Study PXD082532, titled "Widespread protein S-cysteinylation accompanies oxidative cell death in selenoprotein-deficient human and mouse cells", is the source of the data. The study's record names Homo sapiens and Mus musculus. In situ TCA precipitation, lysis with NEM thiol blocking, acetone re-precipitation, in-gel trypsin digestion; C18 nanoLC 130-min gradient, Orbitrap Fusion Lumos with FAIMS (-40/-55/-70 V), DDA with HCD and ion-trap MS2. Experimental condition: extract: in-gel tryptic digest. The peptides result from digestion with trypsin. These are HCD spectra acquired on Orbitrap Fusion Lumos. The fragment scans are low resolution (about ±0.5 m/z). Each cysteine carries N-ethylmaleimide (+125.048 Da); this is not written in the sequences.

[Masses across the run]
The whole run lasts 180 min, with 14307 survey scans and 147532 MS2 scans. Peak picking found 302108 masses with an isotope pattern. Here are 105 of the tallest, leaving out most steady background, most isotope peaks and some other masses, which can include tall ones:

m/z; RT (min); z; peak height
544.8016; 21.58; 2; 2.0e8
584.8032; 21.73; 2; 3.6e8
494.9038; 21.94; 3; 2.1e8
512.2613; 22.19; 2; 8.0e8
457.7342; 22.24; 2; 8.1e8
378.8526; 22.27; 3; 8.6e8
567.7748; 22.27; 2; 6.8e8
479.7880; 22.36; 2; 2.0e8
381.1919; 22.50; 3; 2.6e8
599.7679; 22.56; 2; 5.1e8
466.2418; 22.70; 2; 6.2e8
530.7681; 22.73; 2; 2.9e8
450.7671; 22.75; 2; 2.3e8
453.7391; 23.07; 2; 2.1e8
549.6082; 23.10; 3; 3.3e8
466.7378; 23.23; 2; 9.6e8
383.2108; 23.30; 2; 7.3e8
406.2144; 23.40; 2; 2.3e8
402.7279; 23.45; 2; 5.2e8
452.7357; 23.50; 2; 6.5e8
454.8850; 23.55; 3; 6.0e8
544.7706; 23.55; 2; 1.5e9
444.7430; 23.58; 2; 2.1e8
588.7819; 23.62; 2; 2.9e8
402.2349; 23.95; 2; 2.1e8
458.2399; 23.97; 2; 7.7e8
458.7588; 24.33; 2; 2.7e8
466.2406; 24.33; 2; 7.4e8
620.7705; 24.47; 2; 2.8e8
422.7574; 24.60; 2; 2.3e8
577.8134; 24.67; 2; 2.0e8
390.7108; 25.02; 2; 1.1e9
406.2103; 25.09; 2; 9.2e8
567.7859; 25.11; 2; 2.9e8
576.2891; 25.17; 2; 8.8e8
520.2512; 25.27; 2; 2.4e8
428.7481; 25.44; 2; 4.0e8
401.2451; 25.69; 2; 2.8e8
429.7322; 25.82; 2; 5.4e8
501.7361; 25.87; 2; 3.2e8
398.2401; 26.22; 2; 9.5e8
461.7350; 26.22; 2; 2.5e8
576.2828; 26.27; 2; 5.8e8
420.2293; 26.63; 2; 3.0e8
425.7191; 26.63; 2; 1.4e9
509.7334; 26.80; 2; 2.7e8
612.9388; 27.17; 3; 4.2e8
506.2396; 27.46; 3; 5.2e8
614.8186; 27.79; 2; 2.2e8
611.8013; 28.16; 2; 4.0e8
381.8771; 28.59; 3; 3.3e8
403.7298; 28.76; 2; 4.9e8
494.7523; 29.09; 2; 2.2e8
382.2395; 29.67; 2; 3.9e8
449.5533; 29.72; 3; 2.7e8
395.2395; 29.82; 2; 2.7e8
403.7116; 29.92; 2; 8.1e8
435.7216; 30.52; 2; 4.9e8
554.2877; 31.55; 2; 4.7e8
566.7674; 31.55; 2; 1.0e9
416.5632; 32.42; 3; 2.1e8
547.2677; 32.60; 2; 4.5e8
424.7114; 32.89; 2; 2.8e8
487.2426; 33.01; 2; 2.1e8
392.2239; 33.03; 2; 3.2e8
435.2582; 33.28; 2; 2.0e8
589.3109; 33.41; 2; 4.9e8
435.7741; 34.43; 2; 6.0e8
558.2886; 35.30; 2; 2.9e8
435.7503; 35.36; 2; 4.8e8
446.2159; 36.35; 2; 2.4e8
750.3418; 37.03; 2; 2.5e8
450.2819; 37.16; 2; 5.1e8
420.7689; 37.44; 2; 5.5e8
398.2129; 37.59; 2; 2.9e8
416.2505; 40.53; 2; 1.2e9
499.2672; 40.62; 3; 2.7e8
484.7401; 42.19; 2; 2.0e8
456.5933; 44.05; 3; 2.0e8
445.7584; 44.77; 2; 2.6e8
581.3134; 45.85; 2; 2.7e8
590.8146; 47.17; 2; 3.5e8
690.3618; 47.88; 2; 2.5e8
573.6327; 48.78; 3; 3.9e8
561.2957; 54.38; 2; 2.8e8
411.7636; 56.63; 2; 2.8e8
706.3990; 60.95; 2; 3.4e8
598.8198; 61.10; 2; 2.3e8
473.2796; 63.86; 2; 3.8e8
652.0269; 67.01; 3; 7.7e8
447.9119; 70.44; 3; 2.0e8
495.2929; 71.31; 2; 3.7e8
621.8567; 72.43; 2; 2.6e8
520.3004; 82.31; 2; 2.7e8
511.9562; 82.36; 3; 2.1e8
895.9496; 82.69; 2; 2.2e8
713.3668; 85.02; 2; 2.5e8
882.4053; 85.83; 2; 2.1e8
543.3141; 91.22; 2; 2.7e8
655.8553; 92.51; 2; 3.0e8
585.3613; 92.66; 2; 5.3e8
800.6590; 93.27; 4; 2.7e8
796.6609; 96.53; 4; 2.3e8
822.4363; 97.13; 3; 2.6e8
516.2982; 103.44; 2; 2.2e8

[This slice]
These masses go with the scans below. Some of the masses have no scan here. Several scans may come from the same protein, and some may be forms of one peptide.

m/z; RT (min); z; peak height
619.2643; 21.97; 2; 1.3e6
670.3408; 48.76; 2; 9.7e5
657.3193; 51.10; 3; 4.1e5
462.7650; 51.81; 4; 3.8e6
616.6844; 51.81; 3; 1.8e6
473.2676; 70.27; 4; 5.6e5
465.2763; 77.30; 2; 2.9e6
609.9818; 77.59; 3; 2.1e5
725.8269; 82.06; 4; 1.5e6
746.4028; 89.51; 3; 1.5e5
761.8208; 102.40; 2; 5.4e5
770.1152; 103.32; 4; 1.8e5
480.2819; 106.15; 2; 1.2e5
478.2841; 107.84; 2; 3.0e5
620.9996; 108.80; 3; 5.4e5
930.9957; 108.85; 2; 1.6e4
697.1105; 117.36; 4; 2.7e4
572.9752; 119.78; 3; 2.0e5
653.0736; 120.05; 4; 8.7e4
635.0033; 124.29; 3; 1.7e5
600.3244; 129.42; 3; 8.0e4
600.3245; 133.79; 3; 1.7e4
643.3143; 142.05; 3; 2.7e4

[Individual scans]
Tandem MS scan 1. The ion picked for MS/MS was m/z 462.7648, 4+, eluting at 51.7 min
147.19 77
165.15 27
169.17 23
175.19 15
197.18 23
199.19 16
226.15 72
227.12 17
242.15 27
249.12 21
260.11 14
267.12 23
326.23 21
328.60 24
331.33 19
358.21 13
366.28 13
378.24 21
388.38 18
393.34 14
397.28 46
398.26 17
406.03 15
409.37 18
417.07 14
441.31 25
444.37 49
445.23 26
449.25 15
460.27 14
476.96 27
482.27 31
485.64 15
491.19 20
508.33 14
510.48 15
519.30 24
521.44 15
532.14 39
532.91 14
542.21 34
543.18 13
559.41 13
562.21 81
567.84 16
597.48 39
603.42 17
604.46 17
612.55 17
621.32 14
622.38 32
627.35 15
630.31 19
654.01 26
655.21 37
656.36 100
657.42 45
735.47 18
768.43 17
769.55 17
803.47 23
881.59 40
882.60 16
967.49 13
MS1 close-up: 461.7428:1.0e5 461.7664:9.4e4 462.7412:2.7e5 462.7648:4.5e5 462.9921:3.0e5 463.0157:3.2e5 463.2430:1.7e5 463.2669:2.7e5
Peak annotations: 147.19 y1; 260.11 y2; 331.33 y3; 460.27 y4; 559.41 y5; 656.36 y6; 881.59 y8; 441.31 y8^2; 476.96 y9^2; 597.48 y11^2; 654.01 y12^2; 482.27 y13^3; 542.21 b4; 655.21 b5; 768.43 b6; 967.49 b8; 242.15 y2-H2O; 543.18 b4 isotope; 657.42 y6 isotope; 882.60 y8 isotope
Match: FQEHIIQAPKPVEAIK
Posterior probability: 99%
Source protein: Cysteine and histidine-rich domain-containing protein 1 (CHORDC1, Q9UHD1, Homo sapiens)

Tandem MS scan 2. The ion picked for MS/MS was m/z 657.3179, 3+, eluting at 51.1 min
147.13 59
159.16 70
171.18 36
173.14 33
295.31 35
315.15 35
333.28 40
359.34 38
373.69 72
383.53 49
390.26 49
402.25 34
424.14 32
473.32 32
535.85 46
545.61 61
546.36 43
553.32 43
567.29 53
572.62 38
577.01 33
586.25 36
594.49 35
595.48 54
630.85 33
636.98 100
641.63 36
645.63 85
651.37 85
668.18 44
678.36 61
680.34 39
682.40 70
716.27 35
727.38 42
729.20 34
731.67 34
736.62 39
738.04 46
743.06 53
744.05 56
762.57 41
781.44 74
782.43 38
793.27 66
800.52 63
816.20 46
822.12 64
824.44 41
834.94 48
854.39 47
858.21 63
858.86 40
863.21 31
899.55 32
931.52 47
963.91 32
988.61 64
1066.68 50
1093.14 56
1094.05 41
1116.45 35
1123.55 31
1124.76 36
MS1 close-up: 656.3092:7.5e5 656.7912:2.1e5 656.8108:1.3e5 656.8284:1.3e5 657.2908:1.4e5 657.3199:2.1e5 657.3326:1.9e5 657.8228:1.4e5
Peak annotations: 147.13 y1; 567.29 y5; 680.34 y6; 781.44 y7; 1066.68 y10; 1123.55 y11; 545.61 b9^2; 595.48 b10^2; 651.37 parent-H2O^3; 159.16 W immonium; 782.43 y7 isotope
Match: [+42.0106]-HDWHQTGGEVTISVYAK
Posterior probability: 50%
Source protein: Cysteine and histidine-rich domain-containing protein 1 (CHORDC1, Q9UHD1, Homo sapiens), if the peptide is right

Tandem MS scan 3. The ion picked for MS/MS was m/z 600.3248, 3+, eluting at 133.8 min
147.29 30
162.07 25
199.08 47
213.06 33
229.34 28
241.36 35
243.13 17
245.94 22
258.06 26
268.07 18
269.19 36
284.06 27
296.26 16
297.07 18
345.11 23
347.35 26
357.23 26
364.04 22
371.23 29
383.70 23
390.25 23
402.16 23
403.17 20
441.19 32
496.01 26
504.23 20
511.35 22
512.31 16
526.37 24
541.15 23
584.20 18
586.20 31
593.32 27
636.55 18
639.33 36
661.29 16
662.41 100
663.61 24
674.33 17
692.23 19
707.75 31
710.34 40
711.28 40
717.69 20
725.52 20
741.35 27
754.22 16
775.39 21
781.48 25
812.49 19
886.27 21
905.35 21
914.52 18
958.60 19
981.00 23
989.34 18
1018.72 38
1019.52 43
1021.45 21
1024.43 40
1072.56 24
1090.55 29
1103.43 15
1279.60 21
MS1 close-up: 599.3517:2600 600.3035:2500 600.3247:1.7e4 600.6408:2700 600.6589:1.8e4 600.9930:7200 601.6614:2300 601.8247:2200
Peak annotations: 147.29 y1; 347.35 y3; 662.41 y5; 775.39 y6; 1018.72 y8; 269.19 b2; 511.35 b4; 639.33 b5; 710.34 b6; 781.48 b7; 1024.43 b9; 243.13 y2-NH3; 241.36 a2; 663.61 y5 isotope
Match: [+42.0106]-LLLEQAANEIWESIK
Posterior probability: 85%
Source protein: Ubiquitin-like modifier-activating enzyme ATG7 (ATG7, O95352, Homo sapiens)

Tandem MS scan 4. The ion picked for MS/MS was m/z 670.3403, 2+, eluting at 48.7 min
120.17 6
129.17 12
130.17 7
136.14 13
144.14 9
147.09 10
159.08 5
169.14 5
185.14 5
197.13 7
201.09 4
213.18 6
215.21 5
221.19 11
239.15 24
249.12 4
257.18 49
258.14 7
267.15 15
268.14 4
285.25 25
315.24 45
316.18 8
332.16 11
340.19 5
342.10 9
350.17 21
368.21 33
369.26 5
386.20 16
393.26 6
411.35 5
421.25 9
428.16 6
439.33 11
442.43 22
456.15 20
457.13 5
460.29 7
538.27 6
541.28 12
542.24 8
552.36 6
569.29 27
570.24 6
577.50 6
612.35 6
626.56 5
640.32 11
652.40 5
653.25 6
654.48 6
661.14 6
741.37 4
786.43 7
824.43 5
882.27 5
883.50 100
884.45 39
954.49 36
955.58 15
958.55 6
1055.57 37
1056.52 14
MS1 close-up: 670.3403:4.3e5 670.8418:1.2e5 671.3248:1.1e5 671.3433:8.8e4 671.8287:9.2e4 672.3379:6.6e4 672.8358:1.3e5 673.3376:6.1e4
Peak annotations: 147.09 y1; 315.24 y3; 786.43 y7; 883.50 y8; 442.43 y8^2; 954.49 y9; 1055.57 y10; 285.25 b2; 386.20 b3; 129.17 y1-H2O; 201.09 y2-NH3; 411.35 y4-NH3; 267.15 b2-H2O; 368.21 b3-H2O; 439.33 b4-H2O; 144.14 a1; 257.18 a2; 369.26 b3-H2O isotope; 884.45 y8 isotope; 955.58 y9 isotope; 1056.52 y10 isotope
Match: [+42.0106]-ELTAPDENIPAK
Posterior probability: 70%
Source protein: DNA topoisomerase 1 (TOP1, P11387, Homo sapiens), if the peptide is right

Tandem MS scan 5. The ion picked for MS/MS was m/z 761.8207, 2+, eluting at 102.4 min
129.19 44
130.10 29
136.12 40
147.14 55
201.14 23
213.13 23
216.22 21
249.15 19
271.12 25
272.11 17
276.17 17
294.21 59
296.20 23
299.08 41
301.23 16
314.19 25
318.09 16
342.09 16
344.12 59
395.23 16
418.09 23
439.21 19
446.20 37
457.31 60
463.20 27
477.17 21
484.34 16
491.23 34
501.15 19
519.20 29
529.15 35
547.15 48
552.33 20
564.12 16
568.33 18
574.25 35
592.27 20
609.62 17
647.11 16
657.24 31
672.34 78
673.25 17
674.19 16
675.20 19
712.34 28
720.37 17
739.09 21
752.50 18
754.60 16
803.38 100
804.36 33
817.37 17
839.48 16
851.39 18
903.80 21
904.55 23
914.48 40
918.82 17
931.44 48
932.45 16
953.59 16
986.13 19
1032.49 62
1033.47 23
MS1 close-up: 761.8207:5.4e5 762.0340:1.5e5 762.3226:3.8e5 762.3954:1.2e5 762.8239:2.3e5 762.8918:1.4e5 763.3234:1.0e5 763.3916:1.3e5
Peak annotations: 147.14 y1; 294.21 y2; 457.31 y3; 672.34 y5; 803.38 y6; 931.44 y7; 1032.49 y8; 344.12 b2; 491.23 b3; 592.27 b4; 720.37 b5; 851.39 b6; 129.19 y1-H2O; 276.17 y2-H2O; 439.21 y3-H2O; 568.33 y4-NH3; 574.25 b4-H2O; 201.14 a1; 463.20 a3; 136.12 Y immonium; 673.25 y5 isotope; 804.36 y6 isotope; 932.45 y7 isotope; 1033.47 y8 isotope
Match: CDFTQMSQYFK
Posterior probability: 99%
Source protein: DNA topoisomerase 1 (TOP1, P11387, Homo sapiens)

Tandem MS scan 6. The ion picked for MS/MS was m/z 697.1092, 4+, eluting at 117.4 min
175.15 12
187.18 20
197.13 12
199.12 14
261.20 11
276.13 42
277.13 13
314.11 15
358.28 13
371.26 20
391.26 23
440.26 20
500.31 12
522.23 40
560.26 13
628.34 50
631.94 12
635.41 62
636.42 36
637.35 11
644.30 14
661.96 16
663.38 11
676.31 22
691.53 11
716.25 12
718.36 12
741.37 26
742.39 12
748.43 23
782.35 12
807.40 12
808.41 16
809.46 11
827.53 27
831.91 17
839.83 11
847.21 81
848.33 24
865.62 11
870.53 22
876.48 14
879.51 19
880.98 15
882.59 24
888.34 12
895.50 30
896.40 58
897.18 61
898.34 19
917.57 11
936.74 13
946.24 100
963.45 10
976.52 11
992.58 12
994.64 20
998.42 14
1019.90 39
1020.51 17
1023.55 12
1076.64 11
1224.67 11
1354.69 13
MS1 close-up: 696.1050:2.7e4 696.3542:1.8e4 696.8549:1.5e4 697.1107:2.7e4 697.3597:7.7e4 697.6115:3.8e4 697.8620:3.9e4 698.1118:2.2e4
Peak annotations: 175.15 y1; 276.13 y2; 391.26 y3; 522.23 y4; 635.41 y5; 748.43 y6; 895.50 y7; 994.64 y8; 371.26 b3; 500.31 b4; 628.34 b5; 741.37 b6; 870.53 b7; 998.42 b8; 1224.67 b10; 847.21 b14^2; 896.40 b15^2; 946.24 b16^2; 1019.90 b17^2; 976.52 y8-H2O; 742.39 b6 isotope
Match: RDVEQLEQLIESHDVVFLLMDTR
Posterior probability: 99%
Source protein: Ubiquitin-like modifier-activating enzyme ATG7 (ATG7, O95352, Homo sapiens)

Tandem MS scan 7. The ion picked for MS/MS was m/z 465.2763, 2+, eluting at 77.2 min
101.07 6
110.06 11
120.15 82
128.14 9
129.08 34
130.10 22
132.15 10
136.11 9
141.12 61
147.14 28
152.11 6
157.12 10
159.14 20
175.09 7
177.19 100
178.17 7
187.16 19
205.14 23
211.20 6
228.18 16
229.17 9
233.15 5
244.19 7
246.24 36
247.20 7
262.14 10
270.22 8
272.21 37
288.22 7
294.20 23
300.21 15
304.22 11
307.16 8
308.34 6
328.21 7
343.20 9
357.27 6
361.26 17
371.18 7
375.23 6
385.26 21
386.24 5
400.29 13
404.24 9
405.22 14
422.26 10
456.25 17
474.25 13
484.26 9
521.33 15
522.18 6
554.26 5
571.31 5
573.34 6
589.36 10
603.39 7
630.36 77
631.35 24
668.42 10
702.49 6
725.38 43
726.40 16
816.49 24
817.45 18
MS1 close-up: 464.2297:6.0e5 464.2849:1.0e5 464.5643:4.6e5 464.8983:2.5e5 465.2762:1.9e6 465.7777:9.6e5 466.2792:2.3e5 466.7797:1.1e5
Peak annotations: 147.14 y1; 246.24 y2; 361.26 y3; 474.25 y4; 573.34 y5; 630.36 y6; 816.49 y7; 300.21 b2; 357.27 b3; 456.25 b4; 129.08 y1-H2O; 228.18 y2-H2O; 343.20 y3-H2O; 272.21 a2; 159.14 W immonium; 631.35 y6 isotope
Match: LWGVIDVK
Posterior probability: 99%
Source protein: Cysteine and histidine-rich domain-containing protein 1 (CHORDC1, Q9UHD1, Homo sapiens)

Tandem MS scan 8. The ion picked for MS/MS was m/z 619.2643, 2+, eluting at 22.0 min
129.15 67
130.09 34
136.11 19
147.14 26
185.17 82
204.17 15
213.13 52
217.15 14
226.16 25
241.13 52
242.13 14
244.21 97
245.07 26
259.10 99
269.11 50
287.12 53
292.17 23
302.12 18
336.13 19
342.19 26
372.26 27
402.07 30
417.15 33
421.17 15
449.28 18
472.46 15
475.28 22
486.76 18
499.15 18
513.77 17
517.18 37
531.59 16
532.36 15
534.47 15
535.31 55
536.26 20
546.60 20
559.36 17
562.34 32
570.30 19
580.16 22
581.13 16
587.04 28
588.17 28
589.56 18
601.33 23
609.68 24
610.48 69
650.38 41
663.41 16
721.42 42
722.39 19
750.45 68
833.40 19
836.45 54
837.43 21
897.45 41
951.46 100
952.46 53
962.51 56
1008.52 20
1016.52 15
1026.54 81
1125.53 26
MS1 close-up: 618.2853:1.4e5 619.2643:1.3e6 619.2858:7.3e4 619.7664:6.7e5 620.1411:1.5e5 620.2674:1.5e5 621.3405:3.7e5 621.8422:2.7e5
Peak annotations: 147.14 y1; 244.21 y2; 372.26 y3; 535.31 y4; 650.38 y5; 721.42 y6; 836.45 y7; 951.46 y8; 287.12 b2; 402.07 b3; 517.18 b4; 588.17 b5; 129.15 y1-H2O; 226.16 y2-H2O; 269.11 b2-H2O; 499.15 b4-H2O; 259.10 a2; 610.48 parent-H2O^2; 136.11 Y immonium; 536.26 y4 isotope; 722.39 y6 isotope; 837.43 y7 isotope; 952.46 y8 isotope
Match: [+42.0106]-DEDDADYKPK
Posterior probability: 65%
Source protein: DNA topoisomerase 1 (TOP1, P11387, Homo sapiens), if the peptide is right

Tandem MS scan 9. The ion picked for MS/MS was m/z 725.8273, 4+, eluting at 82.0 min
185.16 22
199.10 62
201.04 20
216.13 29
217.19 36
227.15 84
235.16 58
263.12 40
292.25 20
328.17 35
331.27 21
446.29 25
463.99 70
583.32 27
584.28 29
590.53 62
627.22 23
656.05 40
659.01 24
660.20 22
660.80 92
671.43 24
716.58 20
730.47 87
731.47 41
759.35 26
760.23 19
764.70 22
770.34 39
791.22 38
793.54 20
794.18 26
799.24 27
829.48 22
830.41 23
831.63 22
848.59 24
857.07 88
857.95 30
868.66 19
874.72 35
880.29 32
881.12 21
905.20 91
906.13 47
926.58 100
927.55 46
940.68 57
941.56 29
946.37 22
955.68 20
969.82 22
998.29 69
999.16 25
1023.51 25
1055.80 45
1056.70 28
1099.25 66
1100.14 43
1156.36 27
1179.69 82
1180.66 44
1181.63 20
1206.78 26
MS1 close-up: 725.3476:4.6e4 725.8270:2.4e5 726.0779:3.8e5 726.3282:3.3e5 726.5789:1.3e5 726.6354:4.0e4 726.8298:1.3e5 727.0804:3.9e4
Peak annotations: 331.27 y3; 446.29 y4; 583.32 y5; 292.25 y5^2; 730.47 y6; 829.48 y7; 926.58 y8; 463.99 y8^2; 1179.69 y11; 590.53 y11^2; 659.01 y12^2; 905.20 y15^2; 940.68 y16^2; 998.29 y17^2; 1055.80 y18^2; 1099.25 y19^2; 1156.36 y20^2; 1206.78 y21^2; 880.29 y23^3; 263.12 b2; 235.16 a2; 791.22 y14^2 or b7; 731.47 y6 isotope; 927.55 y8 isotope; 1180.66 y11 isotope
Match: FDPETNSDDACTYHPGVPVFHDALK
Posterior probability: 99%
Source protein: Cysteine and histidine-rich domain-containing protein 1 (CHORDC1, Q9UHD1, Homo sapiens)

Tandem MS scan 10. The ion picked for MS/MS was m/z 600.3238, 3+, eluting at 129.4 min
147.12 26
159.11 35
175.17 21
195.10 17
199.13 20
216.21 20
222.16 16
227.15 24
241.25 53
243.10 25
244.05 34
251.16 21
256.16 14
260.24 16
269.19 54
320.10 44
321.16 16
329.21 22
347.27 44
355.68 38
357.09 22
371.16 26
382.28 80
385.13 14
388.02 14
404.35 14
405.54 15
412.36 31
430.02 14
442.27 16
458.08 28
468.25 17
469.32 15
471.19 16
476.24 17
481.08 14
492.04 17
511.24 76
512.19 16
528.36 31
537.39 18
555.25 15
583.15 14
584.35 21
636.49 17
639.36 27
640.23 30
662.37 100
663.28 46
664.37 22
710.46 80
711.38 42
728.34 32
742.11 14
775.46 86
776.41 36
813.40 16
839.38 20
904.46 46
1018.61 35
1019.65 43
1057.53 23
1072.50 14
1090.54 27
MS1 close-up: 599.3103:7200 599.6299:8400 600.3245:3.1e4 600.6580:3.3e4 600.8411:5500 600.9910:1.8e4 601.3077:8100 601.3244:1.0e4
The same precursor as scan 3, but 4 min earlier. Shared peaks include that scan's b4, b5, b6, y1, y3, y5, y6 and y8.
Peak annotations: 147.12 y1; 260.24 y2; 347.27 y3; 476.24 y4; 662.37 y5; 775.46 y6; 904.46 y7; 1018.61 y8; 269.19 b2; 382.28 b3; 511.24 b4; 639.36 b5; 710.46 b6; 329.21 y3-H2O; 1072.50 y9-NH3; 251.16 b2-H2O; 241.25 a2; 159.11 W immonium; 512.19 b4 isotope; 663.28 y5 isotope; 711.38 b6 isotope; 776.41 y6 isotope
Match: [+42.0106]-LLLEQAANEIWESIK
Posterior probability: 85%
Source protein: Ubiquitin-like modifier-activating enzyme ATG7 (ATG7, O95352, Homo sapiens)

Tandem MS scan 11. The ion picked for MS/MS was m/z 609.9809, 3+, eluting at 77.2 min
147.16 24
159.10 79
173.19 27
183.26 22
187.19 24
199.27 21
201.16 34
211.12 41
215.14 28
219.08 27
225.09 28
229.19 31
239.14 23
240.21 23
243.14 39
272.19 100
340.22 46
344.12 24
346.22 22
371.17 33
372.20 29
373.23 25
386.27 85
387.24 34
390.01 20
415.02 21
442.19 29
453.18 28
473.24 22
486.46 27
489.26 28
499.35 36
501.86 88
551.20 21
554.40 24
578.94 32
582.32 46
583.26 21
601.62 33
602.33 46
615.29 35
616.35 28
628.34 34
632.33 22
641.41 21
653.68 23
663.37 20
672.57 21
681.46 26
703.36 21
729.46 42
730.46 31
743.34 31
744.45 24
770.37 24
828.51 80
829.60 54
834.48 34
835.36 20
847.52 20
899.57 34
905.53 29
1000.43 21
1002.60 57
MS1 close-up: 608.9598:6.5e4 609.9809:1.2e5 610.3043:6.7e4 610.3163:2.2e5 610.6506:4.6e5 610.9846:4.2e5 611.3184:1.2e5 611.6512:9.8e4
Peak annotations: 147.16 y1; 386.27 y4; 499.35 y5; 628.34 y6; 828.51 y8; 415.02 y8^2; 899.57 y9; 729.46 y13^2; 371.17 b3; 615.29 b5; 743.34 b6; 1000.43 b8; 770.37 b13^2; 225.09 b2-NH3; 159.10 W immonium
Match: [+42.0106]-KAEPM[+15.9949]QWASLELPAAK
Posterior probability: 85%
Source protein: Cysteine and histidine-rich domain-containing protein 1 (CHORDC1, Q9UHD1, Homo sapiens)

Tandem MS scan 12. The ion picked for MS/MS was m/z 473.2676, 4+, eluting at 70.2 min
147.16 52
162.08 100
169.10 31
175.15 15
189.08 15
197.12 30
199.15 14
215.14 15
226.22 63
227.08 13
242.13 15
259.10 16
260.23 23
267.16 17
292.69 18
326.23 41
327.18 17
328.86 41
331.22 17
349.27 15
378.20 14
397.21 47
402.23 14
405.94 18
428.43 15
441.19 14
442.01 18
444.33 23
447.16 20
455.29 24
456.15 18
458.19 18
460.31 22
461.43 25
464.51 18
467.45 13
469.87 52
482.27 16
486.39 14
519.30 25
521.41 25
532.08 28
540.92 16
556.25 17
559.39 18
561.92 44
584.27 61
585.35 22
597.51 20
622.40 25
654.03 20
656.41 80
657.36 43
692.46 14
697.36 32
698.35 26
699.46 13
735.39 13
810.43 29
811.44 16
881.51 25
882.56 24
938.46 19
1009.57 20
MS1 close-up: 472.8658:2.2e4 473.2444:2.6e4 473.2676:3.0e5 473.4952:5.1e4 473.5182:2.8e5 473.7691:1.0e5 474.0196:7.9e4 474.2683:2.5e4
Relative to scan 1, the neutral mass is about 42.01 Da heavier. The peaks in common include scan 1's y2, y3, y4, y5, y6, y8, y11^2 and y12^2. Moved by the same mass: scan 1's b4 to 584.27, b5 to 697.36, b6 to 810.43, b8 to 1009.57.
Peak annotations: 147.16 y1; 260.23 y2; 331.22 y3; 460.31 y4; 559.39 y5; 656.41 y6; 328.86 y6^2; 881.51 y8; 540.92 y10^2; 597.51 y11^2; 654.03 y12^2; 447.16 b3; 584.27 b4; 292.69 b4^2; 697.36 b5; 349.27 b5^2; 810.43 b6; 405.94 b6^2; 938.46 b7; 469.87 b7^2; 1009.57 b8; 162.08 a1; 556.25 a4; 585.35 b4 isotope; 657.36 y6 isotope; 811.44 b6 isotope
Match: [+42.0106]-FQEHIIQAPKPVEAIK
Posterior probability: 80%
Source protein: Cysteine and histidine-rich domain-containing protein 1 (CHORDC1, Q9UHD1, Homo sapiens), if the peptide is right

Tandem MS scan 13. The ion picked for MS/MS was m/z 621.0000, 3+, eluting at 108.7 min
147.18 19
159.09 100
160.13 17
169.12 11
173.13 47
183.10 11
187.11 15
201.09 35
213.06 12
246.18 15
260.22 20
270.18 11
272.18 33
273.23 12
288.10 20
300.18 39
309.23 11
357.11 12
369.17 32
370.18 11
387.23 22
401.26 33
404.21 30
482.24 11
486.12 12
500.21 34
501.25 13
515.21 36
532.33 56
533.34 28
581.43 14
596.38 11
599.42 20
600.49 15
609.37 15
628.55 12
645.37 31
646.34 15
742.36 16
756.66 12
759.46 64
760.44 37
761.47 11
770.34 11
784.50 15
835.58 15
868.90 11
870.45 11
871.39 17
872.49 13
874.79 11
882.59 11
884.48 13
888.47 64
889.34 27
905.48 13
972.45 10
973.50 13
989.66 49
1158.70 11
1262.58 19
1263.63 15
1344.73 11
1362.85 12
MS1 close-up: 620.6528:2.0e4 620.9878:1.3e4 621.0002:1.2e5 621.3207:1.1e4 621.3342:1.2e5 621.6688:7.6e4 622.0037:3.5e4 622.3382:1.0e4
Peak annotations: 147.18 y1; 260.22 y2; 404.21 y4; 532.33 y5; 645.37 y6; 759.46 y7; 888.47 y8; 989.66 y9; 1262.58 y11; 201.09 b2; 387.23 b3; 500.21 b4; 599.42 b5; 300.18 b5^2; 973.50 b8; 870.45 y8-H2O; 1344.73 y12-NH3; 183.10 b2-H2O; 369.17 b3-H2O; 482.24 b4-H2O; 581.43 b5-H2O; 173.13 a2; 159.09 W immonium; 370.18 b3-H2O isotope; 501.25 b4 isotope; 646.34 y6 isotope; 760.44 y7 isotope; 889.34 y8 isotope; 1263.63 y11 isotope
Match: VTWLVSWTENIQGSIK
Posterior probability: 99%
Source protein: DNA topoisomerase 1 (TOP1, P11387, Homo sapiens)

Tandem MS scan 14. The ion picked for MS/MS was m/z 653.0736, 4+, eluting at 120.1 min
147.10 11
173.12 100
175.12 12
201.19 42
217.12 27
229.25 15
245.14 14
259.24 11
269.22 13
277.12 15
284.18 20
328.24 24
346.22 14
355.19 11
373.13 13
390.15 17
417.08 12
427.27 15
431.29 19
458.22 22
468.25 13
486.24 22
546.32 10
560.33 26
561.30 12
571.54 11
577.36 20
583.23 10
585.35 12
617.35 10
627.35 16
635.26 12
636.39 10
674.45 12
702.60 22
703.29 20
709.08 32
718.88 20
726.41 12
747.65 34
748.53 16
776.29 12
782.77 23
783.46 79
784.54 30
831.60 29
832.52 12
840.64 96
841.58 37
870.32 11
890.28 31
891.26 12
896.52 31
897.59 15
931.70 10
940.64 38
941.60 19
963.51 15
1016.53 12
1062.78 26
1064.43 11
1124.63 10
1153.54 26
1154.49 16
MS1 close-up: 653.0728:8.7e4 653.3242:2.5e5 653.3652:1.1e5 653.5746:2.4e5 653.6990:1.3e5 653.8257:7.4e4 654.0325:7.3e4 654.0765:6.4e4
Peak annotations: 147.10 y1; 284.18 y2; 431.29 y3; 546.32 y4; 1016.53 y7; 1153.54 y8; 577.36 y8^2; 718.88 y11^2; 747.65 y12^2; 782.77 y13^2; 840.64 y14^2; 890.28 y15^2; 940.64 y16^2; 1062.78 y18^2; 709.08 y18^3; 201.19 b2; 373.13 b4; 486.24 b5; 355.19 b4-H2O; 468.25 b5-H2O; 173.12 a2; 831.60 b8 or y14-H2O^2; 1154.49 y8 isotope
Match: SLDGIPFTVDAGGLIHCIEDFHK
Posterior probability: 99%
Source protein: Lipoma-preferred partner (LPP, Q93052, Homo sapiens)

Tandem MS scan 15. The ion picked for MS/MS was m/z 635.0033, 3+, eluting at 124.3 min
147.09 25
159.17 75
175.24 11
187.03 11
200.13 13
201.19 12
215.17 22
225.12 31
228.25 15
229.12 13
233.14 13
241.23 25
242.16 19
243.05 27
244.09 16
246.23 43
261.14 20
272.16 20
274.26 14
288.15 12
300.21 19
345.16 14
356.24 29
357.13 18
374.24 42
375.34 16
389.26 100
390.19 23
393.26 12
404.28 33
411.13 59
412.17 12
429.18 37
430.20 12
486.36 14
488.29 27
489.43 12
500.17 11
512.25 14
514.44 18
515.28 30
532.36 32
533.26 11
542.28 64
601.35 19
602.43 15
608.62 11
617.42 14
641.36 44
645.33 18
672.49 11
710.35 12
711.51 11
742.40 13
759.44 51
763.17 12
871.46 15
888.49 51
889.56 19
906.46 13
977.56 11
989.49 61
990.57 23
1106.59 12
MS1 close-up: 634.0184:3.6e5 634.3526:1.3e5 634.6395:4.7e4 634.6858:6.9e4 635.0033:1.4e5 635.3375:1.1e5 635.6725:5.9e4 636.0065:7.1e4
Against scan 13, the neutral mass is about 42.01 Da heavier. Shared peaks include scan 13's y1, y4, y5, y6, y7, y8 and y9. Moved by the same mass: that scan's b2 to 243.05, b3 to 429.18, b4 to 542.28, b5 to 641.36.
Peak annotations: 147.09 y1; 404.28 y4; 532.36 y5; 645.33 y6; 759.44 y7; 888.49 y8; 989.49 y9; 243.05 b2; 429.18 b3; 542.28 b4; 641.36 b5; 515.28 y5-NH3; 742.40 y7-NH3; 871.46 y8-NH3; 225.12 b2-H2O; 710.35 b6-H2O; 215.17 a2; 159.17 W immonium; 430.20 b3 isotope; 533.26 y5 isotope; 889.56 y8 isotope; 990.57 y9 isotope
Match: [+42.0106]-VTWLVSWTENIQGSIK
Posterior probability: 90%
Source protein: DNA topoisomerase 1 (TOP1, P11387, Homo sapiens)

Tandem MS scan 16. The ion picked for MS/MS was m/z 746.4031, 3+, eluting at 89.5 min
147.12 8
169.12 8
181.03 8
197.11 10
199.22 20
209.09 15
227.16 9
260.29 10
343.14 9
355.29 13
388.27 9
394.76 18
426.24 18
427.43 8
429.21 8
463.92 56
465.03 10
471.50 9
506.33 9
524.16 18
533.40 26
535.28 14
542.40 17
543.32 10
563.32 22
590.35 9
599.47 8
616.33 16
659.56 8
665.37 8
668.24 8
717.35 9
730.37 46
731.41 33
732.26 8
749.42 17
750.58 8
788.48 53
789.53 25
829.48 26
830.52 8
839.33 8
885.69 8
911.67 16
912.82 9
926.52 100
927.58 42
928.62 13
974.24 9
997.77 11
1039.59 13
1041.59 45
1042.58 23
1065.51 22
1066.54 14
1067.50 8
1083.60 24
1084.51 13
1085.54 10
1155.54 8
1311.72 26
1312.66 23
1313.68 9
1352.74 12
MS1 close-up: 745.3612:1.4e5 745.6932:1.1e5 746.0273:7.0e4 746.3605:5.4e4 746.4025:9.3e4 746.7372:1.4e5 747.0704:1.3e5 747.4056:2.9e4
Peak annotations: 147.12 y1; 260.29 y2; 388.27 y3; 616.33 y5; 730.37 y6; 829.48 y7; 926.52 y8; 463.92 y8^2; 1041.59 y9; 1352.74 y12; 227.16 b2; 355.29 b3; 426.24 b4; 563.32 b5; 788.48 b8; 394.76 b8^2; 1083.60 b11; 542.40 b11^2; 1311.72 b13; 209.09 b2-H2O; 533.40 b11-H2O^2; 199.22 a2; 535.28 a5; 830.52 y7 isotope; 927.58 y8 isotope; 1042.58 y9 isotope; 1084.51 b11 isotope; 1312.66 b13 isotope
Match: [+42.0106]-LAQAHPAGPPTLDPVNDLQLK
Posterior probability: 80%
Source protein: Superkiller complex protein 2 (SKIC2, Q15477, Homo sapiens), if the peptide is right

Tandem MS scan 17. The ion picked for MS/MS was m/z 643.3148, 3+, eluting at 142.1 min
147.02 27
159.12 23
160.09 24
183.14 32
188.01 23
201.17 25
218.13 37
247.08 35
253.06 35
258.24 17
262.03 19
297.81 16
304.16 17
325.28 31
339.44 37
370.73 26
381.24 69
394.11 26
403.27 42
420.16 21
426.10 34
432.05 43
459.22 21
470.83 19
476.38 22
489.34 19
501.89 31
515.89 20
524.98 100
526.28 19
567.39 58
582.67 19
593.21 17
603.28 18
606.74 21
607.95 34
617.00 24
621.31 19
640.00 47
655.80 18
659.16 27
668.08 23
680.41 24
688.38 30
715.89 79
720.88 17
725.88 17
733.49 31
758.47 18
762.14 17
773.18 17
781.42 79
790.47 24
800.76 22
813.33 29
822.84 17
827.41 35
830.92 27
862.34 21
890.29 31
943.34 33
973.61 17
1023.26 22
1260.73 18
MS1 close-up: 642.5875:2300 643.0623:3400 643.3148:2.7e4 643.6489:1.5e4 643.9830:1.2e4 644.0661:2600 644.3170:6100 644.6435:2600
Peak annotations: 147.02 y1; 218.13 y2; 381.24 y3; 567.39 y5; 680.41 y6; 781.42 y7; 253.06 b2; 403.27 b6^2; 862.34 b7; 524.98 b9^2; 201.17 y2-NH3; 715.89 b13-H2O^2; 159.12 W immonium
Match: HDWHQTGGEVTISVYAK
Posterior probability: 99%
Source protein: Cysteine and histidine-rich domain-containing protein 1 (CHORDC1, Q9UHD1, Homo sapiens)

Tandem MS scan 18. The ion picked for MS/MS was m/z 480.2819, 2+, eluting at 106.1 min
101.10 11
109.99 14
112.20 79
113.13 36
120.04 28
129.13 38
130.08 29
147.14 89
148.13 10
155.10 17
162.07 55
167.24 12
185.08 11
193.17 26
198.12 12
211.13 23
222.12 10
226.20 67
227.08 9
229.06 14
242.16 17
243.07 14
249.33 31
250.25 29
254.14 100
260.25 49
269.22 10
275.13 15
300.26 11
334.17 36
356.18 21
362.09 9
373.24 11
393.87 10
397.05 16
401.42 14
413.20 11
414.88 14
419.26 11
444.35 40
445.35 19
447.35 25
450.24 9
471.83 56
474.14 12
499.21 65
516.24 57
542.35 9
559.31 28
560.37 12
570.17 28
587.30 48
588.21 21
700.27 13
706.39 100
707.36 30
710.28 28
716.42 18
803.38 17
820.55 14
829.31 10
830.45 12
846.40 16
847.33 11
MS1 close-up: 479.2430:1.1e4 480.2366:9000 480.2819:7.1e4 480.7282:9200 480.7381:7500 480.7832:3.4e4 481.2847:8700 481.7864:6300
Peak annotations: 147.14 y1; 260.25 y2; 444.35 y4; 559.31 y5; 706.39 y6; 820.55 y7; 254.14 b2; 516.24 b4; 587.30 b5; 129.13 y1-H2O; 242.16 y2-H2O; 542.35 y5-NH3; 499.21 b4-NH3; 112.20 a1; 226.20 a2; 373.24 y3 or a3; 120.04 F immonium; 560.37 y5 isotope; 588.21 b5 isotope; 707.36 y6 isotope
Match: [+26.0157]-INFDALLK
Posterior probability: 90%
Source protein: Bax inhibitor 1 (TMBIM6, P55061, Homo sapiens)

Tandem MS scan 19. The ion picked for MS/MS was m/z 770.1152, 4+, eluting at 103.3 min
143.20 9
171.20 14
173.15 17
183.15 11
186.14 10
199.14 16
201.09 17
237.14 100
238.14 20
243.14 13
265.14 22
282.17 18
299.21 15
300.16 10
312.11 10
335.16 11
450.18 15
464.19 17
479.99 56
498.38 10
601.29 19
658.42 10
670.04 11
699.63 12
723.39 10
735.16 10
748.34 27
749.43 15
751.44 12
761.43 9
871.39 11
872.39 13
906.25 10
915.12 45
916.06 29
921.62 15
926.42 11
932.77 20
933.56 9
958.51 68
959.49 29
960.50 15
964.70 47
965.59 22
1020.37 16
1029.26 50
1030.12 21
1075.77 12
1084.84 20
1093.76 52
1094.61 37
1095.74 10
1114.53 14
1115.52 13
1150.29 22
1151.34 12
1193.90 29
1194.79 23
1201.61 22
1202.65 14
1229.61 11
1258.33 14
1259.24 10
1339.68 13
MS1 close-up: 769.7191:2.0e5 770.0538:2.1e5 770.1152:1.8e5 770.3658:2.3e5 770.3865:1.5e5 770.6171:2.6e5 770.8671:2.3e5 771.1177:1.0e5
Peak annotations: 335.16 y3; 464.19 y4; 601.29 y5; 748.34 y6; 958.51 y8; 479.99 y8^2; 1114.53 y10; 1201.61 y11; 670.04 y12^2; 751.44 y13^2; 915.12 y15^2; 964.70 y16^2; 1029.26 y17^2; 1093.76 y18^2; 1150.29 y19^2; 1193.90 y20^2; 1258.33 y21^2; 265.14 b2; 450.18 b4; 872.39 b22^3; 237.14 a2; 749.43 y6 isotope; 959.49 y8 isotope; 1202.65 y11 isotope
Match: TYQGLESLEEVCVYHSGVPIFHEGMK
Posterior probability: 99%
Source protein: Cysteine and histidine-rich domain-containing protein 1 (CHORDC1, Q9UHD1, Homo sapiens)

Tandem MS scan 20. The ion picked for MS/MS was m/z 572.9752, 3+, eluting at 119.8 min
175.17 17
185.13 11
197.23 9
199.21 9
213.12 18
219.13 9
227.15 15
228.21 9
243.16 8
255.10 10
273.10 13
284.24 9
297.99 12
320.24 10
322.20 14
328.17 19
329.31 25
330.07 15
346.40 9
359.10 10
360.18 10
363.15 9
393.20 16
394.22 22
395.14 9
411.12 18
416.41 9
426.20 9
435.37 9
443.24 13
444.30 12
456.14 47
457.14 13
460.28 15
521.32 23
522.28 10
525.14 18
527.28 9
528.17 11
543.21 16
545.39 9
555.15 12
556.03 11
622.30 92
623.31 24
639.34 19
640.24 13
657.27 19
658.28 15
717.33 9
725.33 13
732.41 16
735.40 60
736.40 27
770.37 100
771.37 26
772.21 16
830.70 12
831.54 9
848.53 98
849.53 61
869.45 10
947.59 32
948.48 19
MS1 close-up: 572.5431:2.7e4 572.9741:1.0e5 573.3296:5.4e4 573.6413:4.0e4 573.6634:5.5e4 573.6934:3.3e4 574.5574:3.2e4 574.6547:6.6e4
Peak annotations: 175.17 y1; 322.20 y2; 393.20 y3; 197.23 y3^2; 521.32 y4; 622.30 y5; 735.40 y6; 848.53 y7; 947.59 y8; 328.17 b2; 456.14 b3; 543.21 b4; 657.27 b5; 770.37 b6; 869.45 b7; 435.37 b7^2; 457.14 b3 isotope; 522.28 y4 isotope; 623.31 y5 isotope; 736.40 y6 isotope; 771.37 b6 isotope; 849.53 y7 isotope; 948.48 y8 isotope
Match: CVQSNIVLLTQAFR
Posterior probability: 99%
Source protein: Glutaminase kidney isoform, mitochondrial (GLS, O94925, Homo sapiens)

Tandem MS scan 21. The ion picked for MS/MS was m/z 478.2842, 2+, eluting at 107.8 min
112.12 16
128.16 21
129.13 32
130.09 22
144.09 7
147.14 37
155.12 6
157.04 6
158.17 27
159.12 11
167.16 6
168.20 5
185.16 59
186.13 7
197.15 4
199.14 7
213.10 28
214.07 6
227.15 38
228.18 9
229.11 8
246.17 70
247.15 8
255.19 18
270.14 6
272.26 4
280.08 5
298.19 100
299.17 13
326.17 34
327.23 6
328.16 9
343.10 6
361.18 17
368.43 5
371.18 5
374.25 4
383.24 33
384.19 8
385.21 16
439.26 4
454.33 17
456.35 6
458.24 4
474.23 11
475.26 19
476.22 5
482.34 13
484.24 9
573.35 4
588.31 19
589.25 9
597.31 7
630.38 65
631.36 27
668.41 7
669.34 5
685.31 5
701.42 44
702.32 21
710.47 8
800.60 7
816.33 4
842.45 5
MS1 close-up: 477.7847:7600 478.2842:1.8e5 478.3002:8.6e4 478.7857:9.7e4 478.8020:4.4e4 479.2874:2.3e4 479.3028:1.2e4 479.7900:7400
Relative to scan 7, the neutral mass is about 26.02 Da heavier. The peaks in common include that scan's y1, y2, y3, y4, y5 and y6. Moved by the same mass: that scan's b2 to 326.17, b3 to 383.24, b4 to 482.34.
Peak annotations: 147.14 y1; 246.17 y2; 361.18 y3; 474.23 y4; 573.35 y5; 630.38 y6; 326.17 b2; 383.24 b3; 482.34 b4; 710.47 b6; 129.13 y1-H2O; 343.10 y3-H2O; 456.35 y4-H2O; 112.12 a1; 298.19 a2; 159.12 W immonium; 384.19 b3 isotope; 631.36 y6 isotope
Match: [+26.0157]-LWGVIDVK
Posterior probability: 85%
Source protein: Cysteine and histidine-rich domain-containing protein 1 (CHORDC1, Q9UHD1, Homo sapiens)

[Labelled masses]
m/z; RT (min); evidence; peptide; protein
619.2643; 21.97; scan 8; [+42.0106]-DEDDADYKPK (uncertain); TOP1, if the peptide is right
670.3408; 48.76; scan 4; [+42.0106]-ELTAPDENIPAK (uncertain); TOP1, if the peptide is right
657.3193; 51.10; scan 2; [+42.0106]-HDWHQTGGEVTISVYAK (uncertain); CHORDC1, if the peptide is right
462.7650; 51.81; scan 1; FQEHIIQAPKPVEAIK; CHORDC1
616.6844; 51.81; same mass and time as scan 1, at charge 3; FQEHIIQAPKPVEAIK; CHORDC1
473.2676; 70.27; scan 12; [+42.0106]-FQEHIIQAPKPVEAIK (uncertain); CHORDC1, if the peptide is right
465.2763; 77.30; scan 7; LWGVIDVK; CHORDC1
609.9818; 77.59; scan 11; [+42.0106]-KAEPM[+15.9949]QWASLELPAAK; CHORDC1
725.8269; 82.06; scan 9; FDPETNSDDACTYHPGVPVFHDALK; CHORDC1
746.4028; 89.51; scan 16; [+42.0106]-LAQAHPAGPPTLDPVNDLQLK (uncertain); SKIC2, if the peptide is right
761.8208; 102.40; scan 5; CDFTQMSQYFK; TOP1
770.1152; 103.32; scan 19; TYQGLESLEEVCVYHSGVPIFHEGMK; CHORDC1
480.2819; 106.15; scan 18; [+26.0157]-INFDALLK; TMBIM6
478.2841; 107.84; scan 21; [+26.0157]-LWGVIDVK; CHORDC1
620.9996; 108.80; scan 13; VTWLVSWTENIQGSIK; TOP1
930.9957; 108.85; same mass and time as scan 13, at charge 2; VTWLVSWTENIQGSIK; TOP1
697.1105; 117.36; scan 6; RDVEQLEQLIESHDVVFLLMDTR; ATG7
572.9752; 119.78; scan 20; CVQSNIVLLTQAFR; GLS
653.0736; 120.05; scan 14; SLDGIPFTVDAGGLIHCIEDFHK; LPP
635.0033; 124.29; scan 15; [+42.0106]-VTWLVSWTENIQGSIK; TOP1
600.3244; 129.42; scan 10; [+42.0106]-LLLEQAANEIWESIK; ATG7
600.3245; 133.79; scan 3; [+42.0106]-LLLEQAANEIWESIK; ATG7
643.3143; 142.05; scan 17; HDWHQTGGEVTISVYAK; CHORDC1

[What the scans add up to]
- Scans 1, 7, 9, 11, 17, 19 and 21: 6 peptides of Cysteine and histidine-rich domain-containing protein 1 (CHORDC1, Q9UHD1, Homo sapiens). These scans cover residues 14-38, 92-107, 165-190, 232-248, 282-289 and 306-321 of its 332 residues. Scans 2 and 12 may belong here too.
- Scans 3, 6 and 10: 2 peptides of Ubiquitin-like modifier-activating enzyme ATG7 (ATG7, O95352, Homo sapiens). These scans cover residues 103-117 and 456-478 of its 703 residues.
- Scans 5, 13 and 15: 2 peptides of DNA topoisomerase 1 (TOP1, P11387, Homo sapiens). These scans cover residues 300-310 and 410-425 of its 765 residues. Scans 4 and 8 may belong here too.